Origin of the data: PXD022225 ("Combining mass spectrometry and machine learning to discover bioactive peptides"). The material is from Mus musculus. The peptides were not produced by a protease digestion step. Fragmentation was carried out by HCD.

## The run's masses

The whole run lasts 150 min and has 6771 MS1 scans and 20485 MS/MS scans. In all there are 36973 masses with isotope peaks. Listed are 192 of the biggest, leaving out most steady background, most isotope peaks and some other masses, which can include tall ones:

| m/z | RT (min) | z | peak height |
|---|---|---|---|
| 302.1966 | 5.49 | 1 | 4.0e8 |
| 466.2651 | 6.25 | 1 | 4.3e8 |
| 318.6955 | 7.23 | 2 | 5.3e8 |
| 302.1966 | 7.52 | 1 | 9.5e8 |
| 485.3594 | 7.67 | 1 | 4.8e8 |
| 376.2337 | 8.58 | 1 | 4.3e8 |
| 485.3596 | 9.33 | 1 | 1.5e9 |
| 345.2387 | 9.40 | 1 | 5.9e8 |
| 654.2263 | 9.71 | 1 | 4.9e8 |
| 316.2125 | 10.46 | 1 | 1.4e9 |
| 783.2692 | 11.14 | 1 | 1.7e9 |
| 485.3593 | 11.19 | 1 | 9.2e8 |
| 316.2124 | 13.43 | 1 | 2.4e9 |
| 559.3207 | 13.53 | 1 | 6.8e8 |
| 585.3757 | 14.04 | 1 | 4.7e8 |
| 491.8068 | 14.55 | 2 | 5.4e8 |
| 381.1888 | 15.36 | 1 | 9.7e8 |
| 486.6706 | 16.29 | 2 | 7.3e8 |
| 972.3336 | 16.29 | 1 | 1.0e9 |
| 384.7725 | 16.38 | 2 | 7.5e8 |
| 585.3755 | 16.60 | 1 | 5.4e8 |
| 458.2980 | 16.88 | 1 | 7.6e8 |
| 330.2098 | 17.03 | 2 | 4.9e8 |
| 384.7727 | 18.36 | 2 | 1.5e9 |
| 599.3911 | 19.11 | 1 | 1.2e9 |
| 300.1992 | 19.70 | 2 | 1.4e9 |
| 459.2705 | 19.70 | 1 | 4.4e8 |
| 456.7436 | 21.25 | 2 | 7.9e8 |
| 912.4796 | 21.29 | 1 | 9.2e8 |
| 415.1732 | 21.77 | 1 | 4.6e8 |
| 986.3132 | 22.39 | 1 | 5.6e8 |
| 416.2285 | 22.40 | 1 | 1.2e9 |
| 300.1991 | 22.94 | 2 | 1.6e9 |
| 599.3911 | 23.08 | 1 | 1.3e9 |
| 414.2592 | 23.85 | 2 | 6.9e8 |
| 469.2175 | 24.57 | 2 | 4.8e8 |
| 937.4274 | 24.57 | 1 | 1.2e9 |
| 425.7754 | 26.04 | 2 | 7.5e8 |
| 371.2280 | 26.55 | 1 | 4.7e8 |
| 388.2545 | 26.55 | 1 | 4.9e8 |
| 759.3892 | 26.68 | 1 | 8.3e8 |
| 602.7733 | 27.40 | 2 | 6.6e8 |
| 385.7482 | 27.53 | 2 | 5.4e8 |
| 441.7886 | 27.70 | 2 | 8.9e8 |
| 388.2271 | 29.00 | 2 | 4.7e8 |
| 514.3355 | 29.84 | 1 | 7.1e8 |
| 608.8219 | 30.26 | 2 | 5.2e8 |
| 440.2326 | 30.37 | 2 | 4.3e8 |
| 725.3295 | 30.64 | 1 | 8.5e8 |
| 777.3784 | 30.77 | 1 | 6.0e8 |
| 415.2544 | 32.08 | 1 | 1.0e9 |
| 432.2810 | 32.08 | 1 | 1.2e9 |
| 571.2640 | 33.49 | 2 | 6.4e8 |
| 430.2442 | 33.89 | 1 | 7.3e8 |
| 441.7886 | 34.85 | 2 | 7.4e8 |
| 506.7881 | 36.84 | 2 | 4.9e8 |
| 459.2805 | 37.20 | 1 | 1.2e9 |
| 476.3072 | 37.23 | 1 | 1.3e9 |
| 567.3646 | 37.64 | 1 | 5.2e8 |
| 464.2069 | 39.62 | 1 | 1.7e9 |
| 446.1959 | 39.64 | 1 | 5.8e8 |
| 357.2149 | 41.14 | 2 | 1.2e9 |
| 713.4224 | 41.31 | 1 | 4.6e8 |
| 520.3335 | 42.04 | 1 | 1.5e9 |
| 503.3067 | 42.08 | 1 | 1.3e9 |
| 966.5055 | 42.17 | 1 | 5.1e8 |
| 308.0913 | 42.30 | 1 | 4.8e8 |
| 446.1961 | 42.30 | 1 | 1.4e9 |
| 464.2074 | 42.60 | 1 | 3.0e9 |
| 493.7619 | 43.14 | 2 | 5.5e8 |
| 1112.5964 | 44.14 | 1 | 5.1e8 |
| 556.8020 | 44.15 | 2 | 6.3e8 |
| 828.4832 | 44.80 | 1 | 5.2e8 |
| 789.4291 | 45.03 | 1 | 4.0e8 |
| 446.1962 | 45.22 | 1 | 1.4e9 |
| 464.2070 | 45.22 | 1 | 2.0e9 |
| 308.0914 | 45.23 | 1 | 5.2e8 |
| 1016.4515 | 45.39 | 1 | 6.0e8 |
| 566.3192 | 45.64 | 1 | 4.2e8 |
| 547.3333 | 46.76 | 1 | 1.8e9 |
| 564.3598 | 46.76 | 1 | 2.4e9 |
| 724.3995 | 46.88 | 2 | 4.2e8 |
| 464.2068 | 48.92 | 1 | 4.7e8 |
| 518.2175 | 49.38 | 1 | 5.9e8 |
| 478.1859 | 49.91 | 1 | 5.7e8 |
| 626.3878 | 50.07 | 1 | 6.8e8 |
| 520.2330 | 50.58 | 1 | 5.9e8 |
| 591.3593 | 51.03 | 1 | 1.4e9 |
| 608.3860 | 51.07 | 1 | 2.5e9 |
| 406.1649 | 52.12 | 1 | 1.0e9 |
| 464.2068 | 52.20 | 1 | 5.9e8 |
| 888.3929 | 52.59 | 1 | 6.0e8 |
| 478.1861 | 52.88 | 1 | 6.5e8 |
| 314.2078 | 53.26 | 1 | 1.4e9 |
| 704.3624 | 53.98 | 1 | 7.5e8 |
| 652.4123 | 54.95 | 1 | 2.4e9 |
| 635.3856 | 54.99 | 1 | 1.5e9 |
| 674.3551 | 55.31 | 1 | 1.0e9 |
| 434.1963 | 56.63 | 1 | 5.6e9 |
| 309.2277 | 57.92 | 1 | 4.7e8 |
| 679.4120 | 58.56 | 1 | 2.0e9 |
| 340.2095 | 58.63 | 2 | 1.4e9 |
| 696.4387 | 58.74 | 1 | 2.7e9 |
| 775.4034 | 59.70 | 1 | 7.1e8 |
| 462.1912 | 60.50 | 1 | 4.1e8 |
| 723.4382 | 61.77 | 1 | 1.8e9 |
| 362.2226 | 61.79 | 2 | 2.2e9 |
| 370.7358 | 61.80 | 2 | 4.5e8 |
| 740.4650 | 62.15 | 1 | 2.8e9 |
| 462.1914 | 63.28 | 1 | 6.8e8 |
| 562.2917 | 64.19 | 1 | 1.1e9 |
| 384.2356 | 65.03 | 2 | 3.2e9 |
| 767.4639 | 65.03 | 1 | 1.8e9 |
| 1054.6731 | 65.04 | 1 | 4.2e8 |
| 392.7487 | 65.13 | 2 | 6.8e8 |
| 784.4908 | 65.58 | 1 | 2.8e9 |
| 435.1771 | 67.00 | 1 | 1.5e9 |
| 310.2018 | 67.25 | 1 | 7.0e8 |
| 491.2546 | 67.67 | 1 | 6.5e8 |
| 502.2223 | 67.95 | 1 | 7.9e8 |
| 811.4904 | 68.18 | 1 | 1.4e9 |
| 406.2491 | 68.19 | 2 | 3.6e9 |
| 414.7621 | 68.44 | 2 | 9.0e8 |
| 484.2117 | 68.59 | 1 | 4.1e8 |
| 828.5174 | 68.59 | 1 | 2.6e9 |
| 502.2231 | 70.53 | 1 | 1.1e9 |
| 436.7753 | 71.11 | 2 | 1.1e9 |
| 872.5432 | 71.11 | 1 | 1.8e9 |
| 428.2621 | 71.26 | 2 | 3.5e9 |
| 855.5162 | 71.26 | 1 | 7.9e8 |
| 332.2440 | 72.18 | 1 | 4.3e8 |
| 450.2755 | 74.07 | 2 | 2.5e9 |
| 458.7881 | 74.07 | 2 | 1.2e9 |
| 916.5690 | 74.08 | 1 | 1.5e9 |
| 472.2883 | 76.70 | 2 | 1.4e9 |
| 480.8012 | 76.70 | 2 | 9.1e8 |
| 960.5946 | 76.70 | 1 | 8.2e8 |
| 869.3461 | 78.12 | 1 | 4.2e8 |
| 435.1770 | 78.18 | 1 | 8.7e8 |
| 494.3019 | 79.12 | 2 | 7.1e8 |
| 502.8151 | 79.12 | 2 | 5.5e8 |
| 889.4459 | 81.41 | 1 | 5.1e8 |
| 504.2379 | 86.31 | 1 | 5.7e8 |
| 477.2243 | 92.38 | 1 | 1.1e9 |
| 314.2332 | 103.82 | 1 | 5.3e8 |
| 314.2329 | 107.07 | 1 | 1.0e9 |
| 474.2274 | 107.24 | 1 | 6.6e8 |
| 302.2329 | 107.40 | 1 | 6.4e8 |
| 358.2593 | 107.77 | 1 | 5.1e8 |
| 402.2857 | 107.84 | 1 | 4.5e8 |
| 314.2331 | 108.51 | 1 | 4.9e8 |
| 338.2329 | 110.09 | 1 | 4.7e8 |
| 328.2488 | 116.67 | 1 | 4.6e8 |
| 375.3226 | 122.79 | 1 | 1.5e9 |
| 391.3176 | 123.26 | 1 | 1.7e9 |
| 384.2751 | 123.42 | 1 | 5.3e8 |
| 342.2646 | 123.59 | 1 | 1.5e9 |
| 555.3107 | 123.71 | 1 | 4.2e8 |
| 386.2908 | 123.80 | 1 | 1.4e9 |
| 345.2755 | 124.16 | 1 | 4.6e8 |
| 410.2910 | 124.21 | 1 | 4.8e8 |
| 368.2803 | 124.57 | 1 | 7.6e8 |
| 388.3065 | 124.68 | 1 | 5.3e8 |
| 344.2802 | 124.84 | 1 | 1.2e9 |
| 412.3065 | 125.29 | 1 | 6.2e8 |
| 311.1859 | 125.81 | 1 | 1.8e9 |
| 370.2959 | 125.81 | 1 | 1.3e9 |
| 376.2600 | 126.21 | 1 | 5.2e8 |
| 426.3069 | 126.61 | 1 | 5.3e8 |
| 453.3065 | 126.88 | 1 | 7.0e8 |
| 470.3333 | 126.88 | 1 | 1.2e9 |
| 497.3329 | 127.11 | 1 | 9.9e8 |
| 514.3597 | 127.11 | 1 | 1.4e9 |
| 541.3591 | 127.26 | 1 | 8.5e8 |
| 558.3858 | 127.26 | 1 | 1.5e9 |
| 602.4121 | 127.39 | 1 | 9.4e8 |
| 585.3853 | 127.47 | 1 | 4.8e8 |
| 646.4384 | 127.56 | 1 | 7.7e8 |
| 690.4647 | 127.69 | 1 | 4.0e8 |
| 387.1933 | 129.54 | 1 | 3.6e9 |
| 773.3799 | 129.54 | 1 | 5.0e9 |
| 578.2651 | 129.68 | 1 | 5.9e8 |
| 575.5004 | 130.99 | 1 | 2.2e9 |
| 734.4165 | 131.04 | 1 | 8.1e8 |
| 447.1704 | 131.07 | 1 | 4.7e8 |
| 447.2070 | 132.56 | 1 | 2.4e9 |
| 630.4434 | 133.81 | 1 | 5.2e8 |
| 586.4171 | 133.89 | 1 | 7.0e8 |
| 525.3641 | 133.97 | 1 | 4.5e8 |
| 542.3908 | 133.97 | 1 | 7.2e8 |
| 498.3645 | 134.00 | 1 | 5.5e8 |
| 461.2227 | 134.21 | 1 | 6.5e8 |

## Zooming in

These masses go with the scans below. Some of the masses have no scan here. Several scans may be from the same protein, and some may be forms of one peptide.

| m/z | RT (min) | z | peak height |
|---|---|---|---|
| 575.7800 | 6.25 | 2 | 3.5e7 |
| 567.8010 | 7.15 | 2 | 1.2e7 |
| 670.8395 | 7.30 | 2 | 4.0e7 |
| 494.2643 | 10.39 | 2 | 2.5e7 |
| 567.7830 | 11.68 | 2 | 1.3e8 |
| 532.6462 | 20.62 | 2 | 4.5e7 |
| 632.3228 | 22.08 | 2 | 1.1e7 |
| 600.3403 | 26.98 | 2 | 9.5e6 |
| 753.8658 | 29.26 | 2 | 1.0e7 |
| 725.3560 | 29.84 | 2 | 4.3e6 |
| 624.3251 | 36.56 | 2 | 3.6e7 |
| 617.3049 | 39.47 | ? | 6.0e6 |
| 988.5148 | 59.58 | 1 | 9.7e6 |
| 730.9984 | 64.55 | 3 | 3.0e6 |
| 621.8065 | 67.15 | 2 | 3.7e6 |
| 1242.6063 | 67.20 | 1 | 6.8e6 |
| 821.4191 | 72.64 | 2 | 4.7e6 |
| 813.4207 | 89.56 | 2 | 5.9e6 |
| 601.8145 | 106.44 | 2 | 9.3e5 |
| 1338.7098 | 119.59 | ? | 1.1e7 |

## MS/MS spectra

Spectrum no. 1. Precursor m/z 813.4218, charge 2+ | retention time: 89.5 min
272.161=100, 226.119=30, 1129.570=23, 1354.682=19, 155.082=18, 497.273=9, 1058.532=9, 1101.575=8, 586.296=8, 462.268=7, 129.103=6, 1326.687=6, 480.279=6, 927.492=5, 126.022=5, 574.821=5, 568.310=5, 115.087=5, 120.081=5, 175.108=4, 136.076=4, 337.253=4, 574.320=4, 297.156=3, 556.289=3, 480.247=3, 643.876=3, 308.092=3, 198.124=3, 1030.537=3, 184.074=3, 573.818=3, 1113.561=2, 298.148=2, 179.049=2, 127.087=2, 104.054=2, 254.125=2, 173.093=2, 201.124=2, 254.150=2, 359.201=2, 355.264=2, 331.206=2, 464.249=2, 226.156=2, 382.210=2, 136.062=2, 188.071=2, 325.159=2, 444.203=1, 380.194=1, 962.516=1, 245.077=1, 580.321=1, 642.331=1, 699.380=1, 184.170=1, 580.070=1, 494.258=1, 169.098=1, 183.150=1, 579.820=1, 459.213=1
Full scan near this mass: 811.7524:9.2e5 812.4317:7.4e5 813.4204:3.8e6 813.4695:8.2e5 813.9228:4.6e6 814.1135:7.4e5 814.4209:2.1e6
Peptide: RNLSDIDLMAPQPGV
Confidence: 99%
Close rivals: none found
From: Mitochondrial import receptor subunit TOM6 homolog (Tomm6, Q9CQN3)
Labelled peaks: 104.054 is imm(M), 127.087 is internal-PG-CO, 155.082 is internal-PG, 169.098 is internal-AP, 175.108 is y2, 198.124 is internal-PQ-CO, 201.124 is internal-LS, 226.119 is internal-PQ, 254.125 is b2-NH3, 254.150 is y3-H2O, 272.161 is y3, 297.156 is internal-APQ, 380.194 is internal-PQPG, 382.210 is y4-H2O, 464.249 is b8++, 480.247 is y5-NH3, 497.273 is y5, 556.289 is b10-H2O++, 568.310 is y6, 586.296 is b5, 699.380 is b6, 927.492 is b8, 1030.537 is a9, 1058.532 is b9, 1101.575 is a10, 1129.570 is b10, 1326.687 is a12, 1354.682 is b12

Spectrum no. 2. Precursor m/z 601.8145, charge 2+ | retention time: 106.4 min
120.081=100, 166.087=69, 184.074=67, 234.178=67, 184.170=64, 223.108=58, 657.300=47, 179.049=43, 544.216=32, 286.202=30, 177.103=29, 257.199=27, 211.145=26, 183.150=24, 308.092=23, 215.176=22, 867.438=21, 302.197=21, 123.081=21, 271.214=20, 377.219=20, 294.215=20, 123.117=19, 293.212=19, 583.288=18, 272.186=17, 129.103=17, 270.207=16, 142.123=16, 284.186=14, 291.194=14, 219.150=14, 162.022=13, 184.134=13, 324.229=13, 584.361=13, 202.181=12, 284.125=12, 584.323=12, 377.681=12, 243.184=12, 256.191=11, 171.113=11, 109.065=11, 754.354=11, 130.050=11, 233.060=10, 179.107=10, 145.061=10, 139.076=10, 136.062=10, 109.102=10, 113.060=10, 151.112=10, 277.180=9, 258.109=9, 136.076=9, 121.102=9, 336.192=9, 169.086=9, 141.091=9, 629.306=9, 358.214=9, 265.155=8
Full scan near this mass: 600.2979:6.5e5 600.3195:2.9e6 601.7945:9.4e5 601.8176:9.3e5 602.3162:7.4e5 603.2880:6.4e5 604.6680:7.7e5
Peptide: SDGHFIPILGF
Confidence: 99%
Close rivals: none found
From: Estradiol 17 beta-dehydrogenase 5 (Akr1c6, P70694)
Labelled peaks: 120.081 is imm(F), 166.087 is y1, 223.108 is y2, 324.229 is internal-IPI, 336.192 is y3, 358.214 is internal-FIP, 377.681 is b7++, 544.216 is b5, 629.306 is a6, 657.300 is b6, 754.354 is b7, 867.438 is b8

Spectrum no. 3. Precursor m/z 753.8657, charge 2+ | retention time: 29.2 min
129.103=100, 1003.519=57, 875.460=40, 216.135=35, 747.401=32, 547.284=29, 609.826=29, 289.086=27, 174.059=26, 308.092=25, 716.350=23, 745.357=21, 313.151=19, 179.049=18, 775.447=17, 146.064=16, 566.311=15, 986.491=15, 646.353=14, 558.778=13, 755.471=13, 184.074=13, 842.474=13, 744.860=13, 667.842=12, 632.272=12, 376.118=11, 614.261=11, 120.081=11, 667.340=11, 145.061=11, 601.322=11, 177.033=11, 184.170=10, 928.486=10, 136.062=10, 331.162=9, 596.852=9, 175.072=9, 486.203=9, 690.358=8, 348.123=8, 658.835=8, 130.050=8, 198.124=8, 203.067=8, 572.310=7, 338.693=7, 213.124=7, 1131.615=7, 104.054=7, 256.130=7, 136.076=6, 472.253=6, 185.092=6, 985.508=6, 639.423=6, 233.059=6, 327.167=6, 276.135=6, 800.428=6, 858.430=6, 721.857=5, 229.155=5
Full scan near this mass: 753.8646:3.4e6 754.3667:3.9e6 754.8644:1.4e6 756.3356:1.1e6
Peptide: (ac)-MDSKQQTVRLSDG
Confidence: 99%
Close rivals: none found
From: Estradiol 17 beta-dehydrogenase 5 (Akr1c6, P70694)
Labelled peaks: 104.054 is imm(M), 146.064 is a1, 174.059 is b1, 175.072 is internal-DS-CO, 198.124 is internal-SK-H2O, 203.067 is internal-DS, 216.135 is internal-SK, 289.086 is b2, 313.151 is internal-DSK-H2O, 331.162 is internal-DSK, 348.123 is a3, 376.118 is b3, 472.253 is internal-SKQQ, 486.203 is b4-H2O, 547.284 is y5, 558.778 is b9++, 566.311 is y10++, 609.826 is y11++, 614.261 is b5-H2O, 632.272 is b5, 646.353 is y6, 658.835 is b11++, 667.340 is y12++, 667.842 is y12++ iso1, 716.350 is b12++, 744.860 is precursor-H2O++, 745.357 is precursor-NH3++, 747.401 is y7, 858.430 is y8-NH3, 875.460 is y8, 985.508 is y9-H2O, 986.491 is y9-NH3, 1003.519 is y9, 1131.615 is y10

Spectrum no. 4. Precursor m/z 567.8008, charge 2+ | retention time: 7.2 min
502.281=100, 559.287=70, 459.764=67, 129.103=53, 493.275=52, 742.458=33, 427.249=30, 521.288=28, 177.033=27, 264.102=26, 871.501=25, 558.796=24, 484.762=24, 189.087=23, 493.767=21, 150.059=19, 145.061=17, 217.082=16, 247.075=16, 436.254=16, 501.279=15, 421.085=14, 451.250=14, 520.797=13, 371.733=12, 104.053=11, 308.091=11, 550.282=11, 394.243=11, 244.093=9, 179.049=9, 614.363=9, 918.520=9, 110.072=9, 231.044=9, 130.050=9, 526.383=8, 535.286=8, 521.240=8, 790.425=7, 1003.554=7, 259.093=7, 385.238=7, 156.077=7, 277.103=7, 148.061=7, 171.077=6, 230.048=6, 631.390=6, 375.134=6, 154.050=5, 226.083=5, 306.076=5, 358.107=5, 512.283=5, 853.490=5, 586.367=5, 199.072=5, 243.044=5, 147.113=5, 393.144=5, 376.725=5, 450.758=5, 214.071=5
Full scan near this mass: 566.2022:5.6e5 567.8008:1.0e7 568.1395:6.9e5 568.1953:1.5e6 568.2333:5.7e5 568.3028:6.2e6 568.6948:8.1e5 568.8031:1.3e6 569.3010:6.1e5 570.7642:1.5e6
Peptide: SEKRIKENM
Confidence: 99%
Close rivals: none found
From: Estradiol 17 beta-dehydrogenase 5 (Akr1c6, P70694)
Labelled peaks: 104.053 is imm(M), 150.059 is y1, 189.087 is a2, 199.072 is b2-H2O, 217.082 is b2, 226.083 is internal-EN-H2O, 244.093 is internal-EN, 247.075 is y2-NH3, 264.102 is y2, 371.733 is b6++, 375.134 is y3-H2O, 393.144 is y3, 427.249 is b7-H2O++, 436.254 is b7++, 450.758 is y7-H2O++, 451.250 is y7-NH3++, 459.764 is y7++, 484.762 is b8-NH3++, 493.275 is b8++, 501.279 is b4, 521.240 is y4, 526.383 is internal-KRIK, 558.796 is precursor-H2O++, 559.287 is precursor-NH3++, 586.367 is a5, 614.363 is b5, 742.458 is b6, 790.425 is y6, 853.490 is b7-H2O, 871.501 is b7, 918.520 is y7

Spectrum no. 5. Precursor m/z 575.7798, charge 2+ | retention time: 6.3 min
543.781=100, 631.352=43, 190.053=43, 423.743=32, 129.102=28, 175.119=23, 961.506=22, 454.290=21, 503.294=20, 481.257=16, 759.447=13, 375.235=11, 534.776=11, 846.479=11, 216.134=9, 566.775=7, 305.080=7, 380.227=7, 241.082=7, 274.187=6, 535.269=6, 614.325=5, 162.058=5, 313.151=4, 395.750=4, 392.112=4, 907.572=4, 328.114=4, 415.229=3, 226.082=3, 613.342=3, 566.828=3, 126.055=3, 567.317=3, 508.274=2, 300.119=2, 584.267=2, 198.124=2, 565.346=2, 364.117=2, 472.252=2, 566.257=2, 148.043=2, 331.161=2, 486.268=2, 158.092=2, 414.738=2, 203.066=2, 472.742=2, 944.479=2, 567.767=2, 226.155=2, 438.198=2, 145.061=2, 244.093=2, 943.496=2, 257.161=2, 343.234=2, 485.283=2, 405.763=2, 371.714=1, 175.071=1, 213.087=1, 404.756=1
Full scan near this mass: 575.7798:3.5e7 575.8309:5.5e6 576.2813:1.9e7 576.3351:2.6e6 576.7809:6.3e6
Peptide: (ac)-M(ox)DSKQQTVR
Confidence: 99%
Close rivals: none found
From: Estradiol 17 beta-dehydrogenase 5 (Akr1c6, P70694)
Labelled peaks: 158.092 is y1-NH3, 162.058 is a1, 175.071 is internal-DS-CO, 175.119 is y1, 190.053 is b1, 198.124 is internal-SK-H2O, 203.066 is internal-DS, 216.134 is internal-SK, 241.082 is b2-CH4SO, 257.161 is y2-NH3, 274.187 is y2, 305.080 is b2, 313.151 is internal-DSK-H2O, 328.114 is b3-CH4SO, 331.161 is internal-DSK, 364.117 is a3, 371.714 is y6-NH3++, 375.235 is y3, 380.227 is y6++, 392.112 is b3, 414.738 is y7-H2O++, 415.229 is y7-NH3++, 423.743 is y7++, 472.252 is y8-H2O++, 472.742 is y8-NH3++, 481.257 is y8++, 485.283 is y4-H2O, 486.268 is y4-NH3, 503.294 is y4, 543.781 is precursor-CH4SO++, 566.775 is precursor-H2O++, 584.267 is b5-CH4SO, 613.342 is y5-H2O, 614.325 is y5-NH3, 631.352 is y5, 759.447 is y6, 846.479 is y7, 943.496 is y8-H2O, 944.479 is y8-NH3, 961.506 is y8

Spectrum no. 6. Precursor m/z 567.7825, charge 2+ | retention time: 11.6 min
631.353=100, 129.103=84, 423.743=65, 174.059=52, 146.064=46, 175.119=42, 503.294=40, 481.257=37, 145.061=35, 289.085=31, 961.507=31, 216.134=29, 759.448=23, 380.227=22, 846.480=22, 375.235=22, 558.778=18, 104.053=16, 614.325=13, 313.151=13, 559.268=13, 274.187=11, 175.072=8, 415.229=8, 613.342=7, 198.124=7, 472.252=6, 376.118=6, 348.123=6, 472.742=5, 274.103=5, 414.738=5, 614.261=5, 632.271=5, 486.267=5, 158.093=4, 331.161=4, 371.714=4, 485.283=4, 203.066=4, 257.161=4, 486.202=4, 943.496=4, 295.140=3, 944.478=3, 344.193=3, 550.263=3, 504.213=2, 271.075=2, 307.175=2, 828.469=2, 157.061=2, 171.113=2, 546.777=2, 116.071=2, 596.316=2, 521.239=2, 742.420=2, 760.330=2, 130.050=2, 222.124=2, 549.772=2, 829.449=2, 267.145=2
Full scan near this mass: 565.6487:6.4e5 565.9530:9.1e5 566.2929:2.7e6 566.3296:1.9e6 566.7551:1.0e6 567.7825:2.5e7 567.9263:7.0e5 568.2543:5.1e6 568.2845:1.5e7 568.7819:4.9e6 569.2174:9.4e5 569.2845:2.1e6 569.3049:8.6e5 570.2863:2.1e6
Against scan 5, this peptide measures about 15.99 Da lighter. The peaks in common include that scan's y4, y5, y6, y6++, y7, y7++, y8 and y8++. Moved by the same mass: that scan's b1 to 174.059, b2 to 289.085, b3 to 376.118.
Peptide: (ac)-MDSKQQTVR
Confidence: 99%
Close rivals: none found
From: Estradiol 17 beta-dehydrogenase 5 (Akr1c6, P70694)
Labelled peaks: 104.053 is imm(M), 146.064 is a1, 158.093 is y1-NH3, 174.059 is b1, 175.072 is internal-DS-CO, 175.119 is y1, 198.124 is internal-SK-H2O, 203.066 is internal-DS, 216.134 is internal-SK, 257.161 is y2-NH3, 271.075 is b2-H2O, 274.187 is y2, 289.085 is b2, 307.175 is y5-H2O++, 313.151 is internal-DSK-H2O, 331.161 is internal-DSK, 344.193 is internal-SKQ, 348.123 is a3, 371.714 is y6-NH3++, 375.235 is y3, 376.118 is b3, 380.227 is y6++, 414.738 is y7-H2O++, 415.229 is y7-NH3++, 423.743 is y7++, 472.252 is y8-H2O++, 472.742 is y8-NH3++, 481.257 is y8++, 485.283 is y4-H2O, 486.202 is b4-H2O, 486.267 is y4-NH3, 503.294 is y4, 504.213 is b4, 558.778 is precursor-H2O++, 559.268 is precursor-NH3++, 613.342 is y5-H2O, 614.261 is b5-H2O, 614.325 is y5-NH3, 631.353 is y5, 632.271 is b5, 742.420 is y6-NH3, 759.448 is y6, 760.330 is b6, 828.469 is y7-H2O, 829.449 is y7-NH3, 846.480 is y7, 943.496 is y8-H2O, 944.478 is y8-NH3, 961.507 is y8

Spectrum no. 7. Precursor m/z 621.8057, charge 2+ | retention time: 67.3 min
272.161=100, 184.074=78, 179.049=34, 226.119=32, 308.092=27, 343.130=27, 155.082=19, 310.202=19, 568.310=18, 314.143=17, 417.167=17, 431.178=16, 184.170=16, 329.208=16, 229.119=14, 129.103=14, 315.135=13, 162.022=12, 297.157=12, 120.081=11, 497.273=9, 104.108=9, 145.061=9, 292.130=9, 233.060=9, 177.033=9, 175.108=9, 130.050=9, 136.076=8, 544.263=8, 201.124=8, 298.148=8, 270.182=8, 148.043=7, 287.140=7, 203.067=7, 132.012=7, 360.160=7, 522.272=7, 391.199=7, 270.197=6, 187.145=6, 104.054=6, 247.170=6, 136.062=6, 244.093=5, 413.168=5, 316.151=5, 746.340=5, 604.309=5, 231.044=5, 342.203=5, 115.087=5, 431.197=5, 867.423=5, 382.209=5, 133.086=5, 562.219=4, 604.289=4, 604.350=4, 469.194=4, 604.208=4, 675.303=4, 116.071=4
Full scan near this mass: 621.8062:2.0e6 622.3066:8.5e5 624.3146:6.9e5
Compared with scan 1, this peptide measures about 383.23 Da lighter. Recurring here: scan 1's y2, y3, y5 and y6. Moved by the same mass: that scan's b5 to 203.067 (b2 here), b6 to 316.151 (b3 here), b8 to 544.263 (b5 here), b9 to 675.303 (b6 here), b10 to 746.340 (b7 here).
Peptide: SDIDLMAPQPGV
Confidence: 99%
Close rivals: none found
From: Mitochondrial import receptor subunit TOM6 homolog (Tomm6, Q9CQN3)
Labelled peaks: 104.054 is imm(M), 175.108 is y2, 203.067 is b2, 272.161 is y3, 297.157 is internal-APQ, 316.151 is b3, 342.203 is internal-IDL, 360.160 is internal-DLM, 382.209 is y4-H2O, 413.168 is b4-H2O, 431.178 is b4, 431.197 is internal-DLMA, 497.273 is y5, 544.263 is b5, 568.310 is y6, 675.303 is b6, 746.340 is b7

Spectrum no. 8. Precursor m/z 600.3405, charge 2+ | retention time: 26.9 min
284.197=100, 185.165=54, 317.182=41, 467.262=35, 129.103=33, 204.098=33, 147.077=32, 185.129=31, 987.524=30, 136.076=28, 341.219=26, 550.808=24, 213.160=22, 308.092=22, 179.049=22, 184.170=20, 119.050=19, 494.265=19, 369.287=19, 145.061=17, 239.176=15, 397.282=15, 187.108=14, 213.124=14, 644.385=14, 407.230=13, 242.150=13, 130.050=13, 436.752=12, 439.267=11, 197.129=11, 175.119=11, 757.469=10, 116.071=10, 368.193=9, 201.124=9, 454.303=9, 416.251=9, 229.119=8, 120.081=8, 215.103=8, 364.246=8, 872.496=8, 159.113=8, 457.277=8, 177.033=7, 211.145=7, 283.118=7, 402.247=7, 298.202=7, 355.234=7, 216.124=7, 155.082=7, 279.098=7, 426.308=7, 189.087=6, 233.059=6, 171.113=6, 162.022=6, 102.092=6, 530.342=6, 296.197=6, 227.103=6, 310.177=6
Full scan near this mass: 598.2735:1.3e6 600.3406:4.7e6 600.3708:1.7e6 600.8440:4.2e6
Peptide: VLDDLNKNIR
Confidence: 99%
Close rivals: none found
From: Estradiol 17 beta-dehydrogenase 5 (Akr1c6, P70694)
Labelled peaks: 175.119 is y1, 185.165 is a2, 213.160 is b2, 310.177 is b3-H2O, 402.247 is y3, 436.752 is y7++, 494.265 is y8++, 530.342 is y4, 550.808 is y9++, 644.385 is y5, 757.469 is y6, 872.496 is y7, 987.524 is y8

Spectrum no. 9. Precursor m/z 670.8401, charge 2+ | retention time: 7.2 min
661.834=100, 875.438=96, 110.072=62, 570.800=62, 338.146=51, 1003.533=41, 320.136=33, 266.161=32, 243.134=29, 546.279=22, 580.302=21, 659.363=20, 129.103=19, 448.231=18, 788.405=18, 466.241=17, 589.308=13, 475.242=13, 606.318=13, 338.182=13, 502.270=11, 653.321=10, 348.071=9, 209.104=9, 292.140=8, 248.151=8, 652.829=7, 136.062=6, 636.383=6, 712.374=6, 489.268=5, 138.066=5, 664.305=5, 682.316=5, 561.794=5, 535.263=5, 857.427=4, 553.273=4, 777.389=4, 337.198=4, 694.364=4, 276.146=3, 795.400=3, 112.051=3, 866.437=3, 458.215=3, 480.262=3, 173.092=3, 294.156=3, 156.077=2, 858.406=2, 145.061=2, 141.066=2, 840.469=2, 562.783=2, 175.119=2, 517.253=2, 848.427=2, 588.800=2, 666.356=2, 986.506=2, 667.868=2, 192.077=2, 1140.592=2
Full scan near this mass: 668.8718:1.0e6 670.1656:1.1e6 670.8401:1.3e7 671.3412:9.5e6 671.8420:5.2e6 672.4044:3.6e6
Peptide: unidentified

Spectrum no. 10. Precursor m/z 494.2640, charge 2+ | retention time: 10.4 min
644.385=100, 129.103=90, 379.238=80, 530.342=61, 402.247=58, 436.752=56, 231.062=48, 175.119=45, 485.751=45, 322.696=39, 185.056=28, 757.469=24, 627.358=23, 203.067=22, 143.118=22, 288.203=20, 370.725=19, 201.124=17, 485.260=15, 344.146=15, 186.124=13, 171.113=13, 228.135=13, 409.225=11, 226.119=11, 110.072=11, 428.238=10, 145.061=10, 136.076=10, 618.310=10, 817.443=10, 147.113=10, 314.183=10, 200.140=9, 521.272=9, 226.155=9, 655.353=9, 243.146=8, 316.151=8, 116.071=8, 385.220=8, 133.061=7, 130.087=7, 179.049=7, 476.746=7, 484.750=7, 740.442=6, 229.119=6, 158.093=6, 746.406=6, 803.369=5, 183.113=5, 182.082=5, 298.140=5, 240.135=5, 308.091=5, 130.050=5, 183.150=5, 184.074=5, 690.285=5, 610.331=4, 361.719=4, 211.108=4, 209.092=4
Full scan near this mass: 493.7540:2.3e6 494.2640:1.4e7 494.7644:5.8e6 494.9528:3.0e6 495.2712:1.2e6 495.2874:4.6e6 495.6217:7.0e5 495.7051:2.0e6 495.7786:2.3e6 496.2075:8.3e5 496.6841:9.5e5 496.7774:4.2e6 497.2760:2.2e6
Compared with scan 8, the neutral mass is about 212.15 Da lighter. Shared peaks include that scan's y1, y3, y4, y5, y6 and y7++.
Peptide: DDLNKNIR
Confidence: 99%
Close rivals: none found
From: Estradiol 17 beta-dehydrogenase 5 (Akr1c6, P70694)
Labelled peaks: 158.093 is y1-NH3, 175.119 is y1, 200.140 is internal-LN-CO, 201.124 is internal-DL-CO, 203.067 is a2, 228.135 is internal-LN, 229.119 is internal-DL, 231.062 is b2, 243.146 is internal-NK, 288.203 is y2, 314.183 is y5-NH3++, 316.151 is a3, 322.696 is y5++, 344.146 is b3, 370.725 is y6-NH3++, 379.238 is y6++, 385.220 is y3-NH3, 402.247 is y3, 428.238 is y7-NH3++, 436.752 is y7++, 485.260 is precursor-H2O++, 485.751 is precursor-NH3++, 530.342 is y4, 627.358 is y5-NH3, 644.385 is y5, 740.442 is y6-NH3, 757.469 is y6

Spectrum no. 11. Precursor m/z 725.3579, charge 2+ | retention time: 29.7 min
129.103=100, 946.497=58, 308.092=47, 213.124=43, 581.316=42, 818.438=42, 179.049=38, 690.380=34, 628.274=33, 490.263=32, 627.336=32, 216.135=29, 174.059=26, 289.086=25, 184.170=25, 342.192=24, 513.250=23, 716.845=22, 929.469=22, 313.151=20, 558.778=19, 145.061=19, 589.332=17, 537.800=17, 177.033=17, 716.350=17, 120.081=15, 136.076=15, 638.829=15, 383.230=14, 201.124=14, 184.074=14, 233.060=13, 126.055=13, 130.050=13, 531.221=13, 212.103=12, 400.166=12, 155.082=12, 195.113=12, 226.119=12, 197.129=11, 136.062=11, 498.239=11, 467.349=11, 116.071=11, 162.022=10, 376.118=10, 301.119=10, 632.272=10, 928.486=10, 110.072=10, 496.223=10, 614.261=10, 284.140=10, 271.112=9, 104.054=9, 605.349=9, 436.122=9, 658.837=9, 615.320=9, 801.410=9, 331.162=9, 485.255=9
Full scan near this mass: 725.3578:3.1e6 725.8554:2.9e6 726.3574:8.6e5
Compared with scan 3, the neutral mass is about 57.02 Da lighter. Recurring here: that scan's b1, b2, b3, b5, b9++ and b11++. Shifted by that mass: scan 3's y5 to 490.263 (y4 here), y6 to 589.332 (y5 here), y7 to 690.380 (y6 here), y8 to 818.438 (y7 here), y9 to 946.497 (y8 here).
Peptide: (ac)-MDSKQQTVRLSD
Confidence: 99%
Close rivals: none found
From: Estradiol 17 beta-dehydrogenase 5 (Akr1c6, P70694)
Labelled peaks: 104.054 is imm(M), 174.059 is b1, 289.086 is b2, 313.151 is internal-DSK-H2O, 331.162 is internal-DSK, 376.118 is b3, 490.263 is y4, 537.800 is y9++, 558.778 is b9++, 581.316 is y10++, 589.332 is y5, 614.261 is b5-H2O, 615.320 is b10++, 632.272 is b5, 638.829 is y11++, 658.837 is b11++, 690.380 is y6, 716.350 is precursor-H2O++, 716.845 is precursor-NH3++, 801.410 is y7-NH3, 818.438 is y7, 928.486 is y8-H2O, 929.469 is y8-NH3, 946.497 is y8

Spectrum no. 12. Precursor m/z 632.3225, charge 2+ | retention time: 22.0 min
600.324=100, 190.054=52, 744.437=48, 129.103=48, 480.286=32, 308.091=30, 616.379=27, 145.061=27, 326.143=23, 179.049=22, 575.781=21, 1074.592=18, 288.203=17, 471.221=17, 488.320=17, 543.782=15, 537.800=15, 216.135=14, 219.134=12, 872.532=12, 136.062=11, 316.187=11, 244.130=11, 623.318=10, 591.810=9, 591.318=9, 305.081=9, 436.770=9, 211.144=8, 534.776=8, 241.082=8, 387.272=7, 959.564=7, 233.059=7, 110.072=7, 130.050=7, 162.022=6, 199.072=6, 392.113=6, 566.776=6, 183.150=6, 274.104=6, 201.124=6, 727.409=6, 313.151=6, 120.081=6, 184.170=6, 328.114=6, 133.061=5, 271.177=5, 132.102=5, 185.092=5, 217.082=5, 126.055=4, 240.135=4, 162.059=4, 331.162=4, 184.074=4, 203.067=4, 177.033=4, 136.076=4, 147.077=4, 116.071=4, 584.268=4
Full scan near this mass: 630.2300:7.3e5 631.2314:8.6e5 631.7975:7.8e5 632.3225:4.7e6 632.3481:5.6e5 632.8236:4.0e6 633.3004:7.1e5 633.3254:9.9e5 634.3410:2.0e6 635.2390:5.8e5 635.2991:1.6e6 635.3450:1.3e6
Compared with scan 5, the neutral mass is about 113.09 Da heavier. Recurring here: scan 5's b1, b2 and b3. Moved by the same mass: scan 5's y1 to 288.203 (y2 here), y2 to 387.272 (y3 here), y3 to 488.320 (y4 here), y4 to 616.379 (y5 here), y5 to 744.437 (y6 here).
Peptide: (ac)-M(ox)DSKQQTVRL
Confidence: 99%
Close rivals: none found
From: Estradiol 17 beta-dehydrogenase 5 (Akr1c6, P70694)
Labelled peaks: 132.102 is y1, 162.059 is a1, 190.054 is b1, 241.082 is b2-CH4SO, 271.177 is y2-NH3, 288.203 is y2, 305.081 is b2, 313.151 is internal-DSK-H2O, 328.114 is b3-CH4SO, 331.162 is internal-DSK, 387.272 is y3, 392.113 is b3, 436.770 is y7++, 480.286 is y8++, 488.320 is y4, 537.800 is y9++, 566.776 is b9++, 584.268 is b5-CH4SO, 600.324 is precursor-CH4SO++, 616.379 is y5, 623.318 is precursor-H2O++, 727.409 is y6-NH3, 744.437 is y6, 872.532 is y7, 959.564 is y8, 1074.592 is y9

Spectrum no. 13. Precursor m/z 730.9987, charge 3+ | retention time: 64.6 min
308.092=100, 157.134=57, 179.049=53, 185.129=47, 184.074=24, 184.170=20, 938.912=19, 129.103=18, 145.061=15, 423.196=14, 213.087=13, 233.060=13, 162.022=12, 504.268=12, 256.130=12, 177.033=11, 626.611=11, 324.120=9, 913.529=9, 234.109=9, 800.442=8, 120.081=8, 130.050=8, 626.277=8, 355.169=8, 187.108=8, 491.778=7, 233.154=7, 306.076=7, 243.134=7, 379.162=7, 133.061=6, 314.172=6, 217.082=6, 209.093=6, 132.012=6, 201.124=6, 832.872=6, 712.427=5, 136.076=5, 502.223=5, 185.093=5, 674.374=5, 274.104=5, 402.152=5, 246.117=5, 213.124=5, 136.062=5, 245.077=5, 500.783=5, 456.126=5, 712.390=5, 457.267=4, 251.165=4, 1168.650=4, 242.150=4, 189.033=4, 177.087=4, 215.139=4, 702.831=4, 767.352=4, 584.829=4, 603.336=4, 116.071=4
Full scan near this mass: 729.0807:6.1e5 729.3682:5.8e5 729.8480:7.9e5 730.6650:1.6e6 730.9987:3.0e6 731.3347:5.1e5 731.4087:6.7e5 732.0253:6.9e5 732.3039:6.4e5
Peptide: no confident match

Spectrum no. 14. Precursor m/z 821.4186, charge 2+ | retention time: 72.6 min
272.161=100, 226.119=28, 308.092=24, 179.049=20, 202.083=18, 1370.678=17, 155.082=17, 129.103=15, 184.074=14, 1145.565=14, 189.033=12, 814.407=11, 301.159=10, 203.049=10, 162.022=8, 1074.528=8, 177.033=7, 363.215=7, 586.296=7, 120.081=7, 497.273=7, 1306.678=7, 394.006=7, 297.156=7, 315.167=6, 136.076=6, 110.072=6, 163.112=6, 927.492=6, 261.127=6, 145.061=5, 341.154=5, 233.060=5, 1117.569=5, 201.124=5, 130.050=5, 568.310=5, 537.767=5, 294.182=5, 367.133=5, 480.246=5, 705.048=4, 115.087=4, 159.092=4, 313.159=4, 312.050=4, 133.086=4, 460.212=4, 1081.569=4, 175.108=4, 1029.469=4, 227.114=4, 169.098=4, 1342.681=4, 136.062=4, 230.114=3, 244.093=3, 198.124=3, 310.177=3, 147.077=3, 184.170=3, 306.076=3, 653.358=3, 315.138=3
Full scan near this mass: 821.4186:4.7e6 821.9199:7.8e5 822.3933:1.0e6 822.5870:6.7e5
Compared with scan 1, the neutral mass is about 15.99 Da heavier. The peaks in common include that scan's b5, b8, y2, y3, y5 and y6. Moved by the same mass: that scan's b9 to 1074.528, b10 to 1145.565, b12 to 1370.678.
Peptide: RNLSDIDLM(ox)APQPGV
Confidence: 99%
Close rivals: none found
From: Mitochondrial import receptor subunit TOM6 homolog (Tomm6, Q9CQN3)
Labelled peaks: 175.108 is y2, 272.161 is y3, 297.156 is internal-APQ, 315.167 is internal-NLS, 480.246 is y5-NH3, 497.273 is y5, 537.767 is b9++, 568.310 is y6, 586.296 is b5, 814.407 is b7, 927.492 is b8, 1074.528 is b9, 1081.569 is b10-CH4SO, 1117.569 is a10, 1145.565 is b10, 1306.678 is b12-CH4SO, 1342.681 is a12, 1370.678 is b12

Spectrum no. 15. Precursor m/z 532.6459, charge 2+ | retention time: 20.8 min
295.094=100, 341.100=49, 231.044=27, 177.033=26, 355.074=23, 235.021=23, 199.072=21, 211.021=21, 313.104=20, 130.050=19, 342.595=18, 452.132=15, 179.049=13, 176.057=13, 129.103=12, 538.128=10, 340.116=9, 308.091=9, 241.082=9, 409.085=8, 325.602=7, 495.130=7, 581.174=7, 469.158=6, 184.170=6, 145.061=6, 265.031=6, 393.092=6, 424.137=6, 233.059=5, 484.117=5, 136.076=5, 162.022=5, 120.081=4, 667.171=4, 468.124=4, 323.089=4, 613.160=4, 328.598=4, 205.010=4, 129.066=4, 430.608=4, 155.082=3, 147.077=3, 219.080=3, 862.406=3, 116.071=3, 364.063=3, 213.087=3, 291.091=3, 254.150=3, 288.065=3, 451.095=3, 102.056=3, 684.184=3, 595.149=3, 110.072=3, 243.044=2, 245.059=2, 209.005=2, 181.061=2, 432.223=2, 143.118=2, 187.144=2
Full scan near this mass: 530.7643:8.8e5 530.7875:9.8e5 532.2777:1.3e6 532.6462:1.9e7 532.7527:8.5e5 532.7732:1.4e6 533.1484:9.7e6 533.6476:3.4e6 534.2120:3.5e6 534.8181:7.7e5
Peptide: no confident match

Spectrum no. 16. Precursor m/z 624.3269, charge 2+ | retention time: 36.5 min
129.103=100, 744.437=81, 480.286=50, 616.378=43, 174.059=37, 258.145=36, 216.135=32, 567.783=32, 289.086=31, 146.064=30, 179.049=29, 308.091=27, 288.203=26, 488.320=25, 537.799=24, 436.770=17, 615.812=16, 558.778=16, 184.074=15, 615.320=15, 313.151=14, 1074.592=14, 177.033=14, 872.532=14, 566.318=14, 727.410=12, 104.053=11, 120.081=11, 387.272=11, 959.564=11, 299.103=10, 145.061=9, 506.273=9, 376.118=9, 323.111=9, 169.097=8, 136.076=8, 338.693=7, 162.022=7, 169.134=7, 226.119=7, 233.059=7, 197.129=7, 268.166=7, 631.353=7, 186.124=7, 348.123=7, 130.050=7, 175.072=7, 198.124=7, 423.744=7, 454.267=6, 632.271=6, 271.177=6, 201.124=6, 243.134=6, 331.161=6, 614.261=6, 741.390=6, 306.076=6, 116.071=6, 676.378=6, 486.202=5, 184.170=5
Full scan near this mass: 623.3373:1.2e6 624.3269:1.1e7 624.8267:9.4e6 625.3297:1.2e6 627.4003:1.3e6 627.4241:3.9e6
Against scan 12, the neutral mass is about 15.99 Da lighter. The peaks in common include scan 12's y5, y6, y7, y7++, y8, y8++, y9 and y9++. Shifted by that mass, divided by the ion's charge: that scan's b1 to 174.059, b2 to 289.086, b3 to 376.118, b9++ to 558.778.
Peptide: (ac)-MDSKQQTVRL
Confidence: 99%
Close rivals: none found
From: Estradiol 17 beta-dehydrogenase 5 (Akr1c6, P70694)
Labelled peaks: 104.053 is imm(M), 146.064 is a1, 174.059 is b1, 198.124 is internal-SK-H2O, 201.124 is internal-TV, 216.135 is internal-SK, 271.177 is y2-NH3, 288.203 is y2, 289.086 is b2, 313.151 is internal-DSK-H2O, 331.161 is internal-DSK, 348.123 is a3, 376.118 is b3, 387.272 is y3, 436.770 is y7++, 480.286 is y8++, 486.202 is b4-H2O, 488.320 is y4, 537.799 is y9++, 558.778 is b9++, 614.261 is b5-H2O, 615.320 is precursor-H2O++, 615.812 is precursor-NH3++, 616.378 is y5, 632.271 is b5, 727.410 is y6-NH3, 744.437 is y6, 872.532 is y7, 959.564 is y8, 1074.592 is y9

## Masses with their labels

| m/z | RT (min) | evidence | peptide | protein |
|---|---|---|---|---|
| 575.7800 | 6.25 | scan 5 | (ac)-M(ox)DSKQQTVR | Akr1c6 |
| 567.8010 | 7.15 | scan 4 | SEKRIKENM | Akr1c6 |
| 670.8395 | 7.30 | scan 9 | no label | - |
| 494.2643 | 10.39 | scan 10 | DDLNKNIR | Akr1c6 |
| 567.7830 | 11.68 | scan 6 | (ac)-MDSKQQTVR | Akr1c6 |
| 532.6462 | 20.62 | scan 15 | no label | - |
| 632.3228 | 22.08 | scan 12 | (ac)-M(ox)DSKQQTVRL | Akr1c6 |
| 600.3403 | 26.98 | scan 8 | VLDDLNKNIR | Akr1c6 |
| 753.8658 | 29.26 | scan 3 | (ac)-MDSKQQTVRLSDG | Akr1c6 |
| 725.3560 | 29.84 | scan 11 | (ac)-MDSKQQTVRLSD | Akr1c6 |
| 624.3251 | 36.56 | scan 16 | (ac)-MDSKQQTVRL | Akr1c6 |
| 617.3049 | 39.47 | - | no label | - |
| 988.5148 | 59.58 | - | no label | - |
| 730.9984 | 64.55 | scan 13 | no label | - |
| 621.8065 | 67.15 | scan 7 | SDIDLMAPQPGV | Tomm6 |
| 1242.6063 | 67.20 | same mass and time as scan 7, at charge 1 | SDIDLMAPQPGV | Tomm6 |
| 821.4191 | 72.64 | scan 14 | RNLSDIDLM(ox)APQPGV | Tomm6 |
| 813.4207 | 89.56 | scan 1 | RNLSDIDLMAPQPGV | Tomm6 |
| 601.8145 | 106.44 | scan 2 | SDGHFIPILGF | Akr1c6 |
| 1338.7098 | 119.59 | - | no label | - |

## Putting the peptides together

- Scans 1, 7 and 14: 2 peptides of Mitochondrial import receptor subunit TOM6 homolog (Tomm6, Q9CQN3). These scans cover residues 60-74 of its 74 residues.
- Scans 2, 3, 4, 5, 6, 8, 10, 11, 12 and 16: 8 peptides of Estradiol 17 beta-dehydrogenase 5 (Akr1c6, P70694). These scans cover residues 1-21, 273-281 and 295-304 of its 323 residues.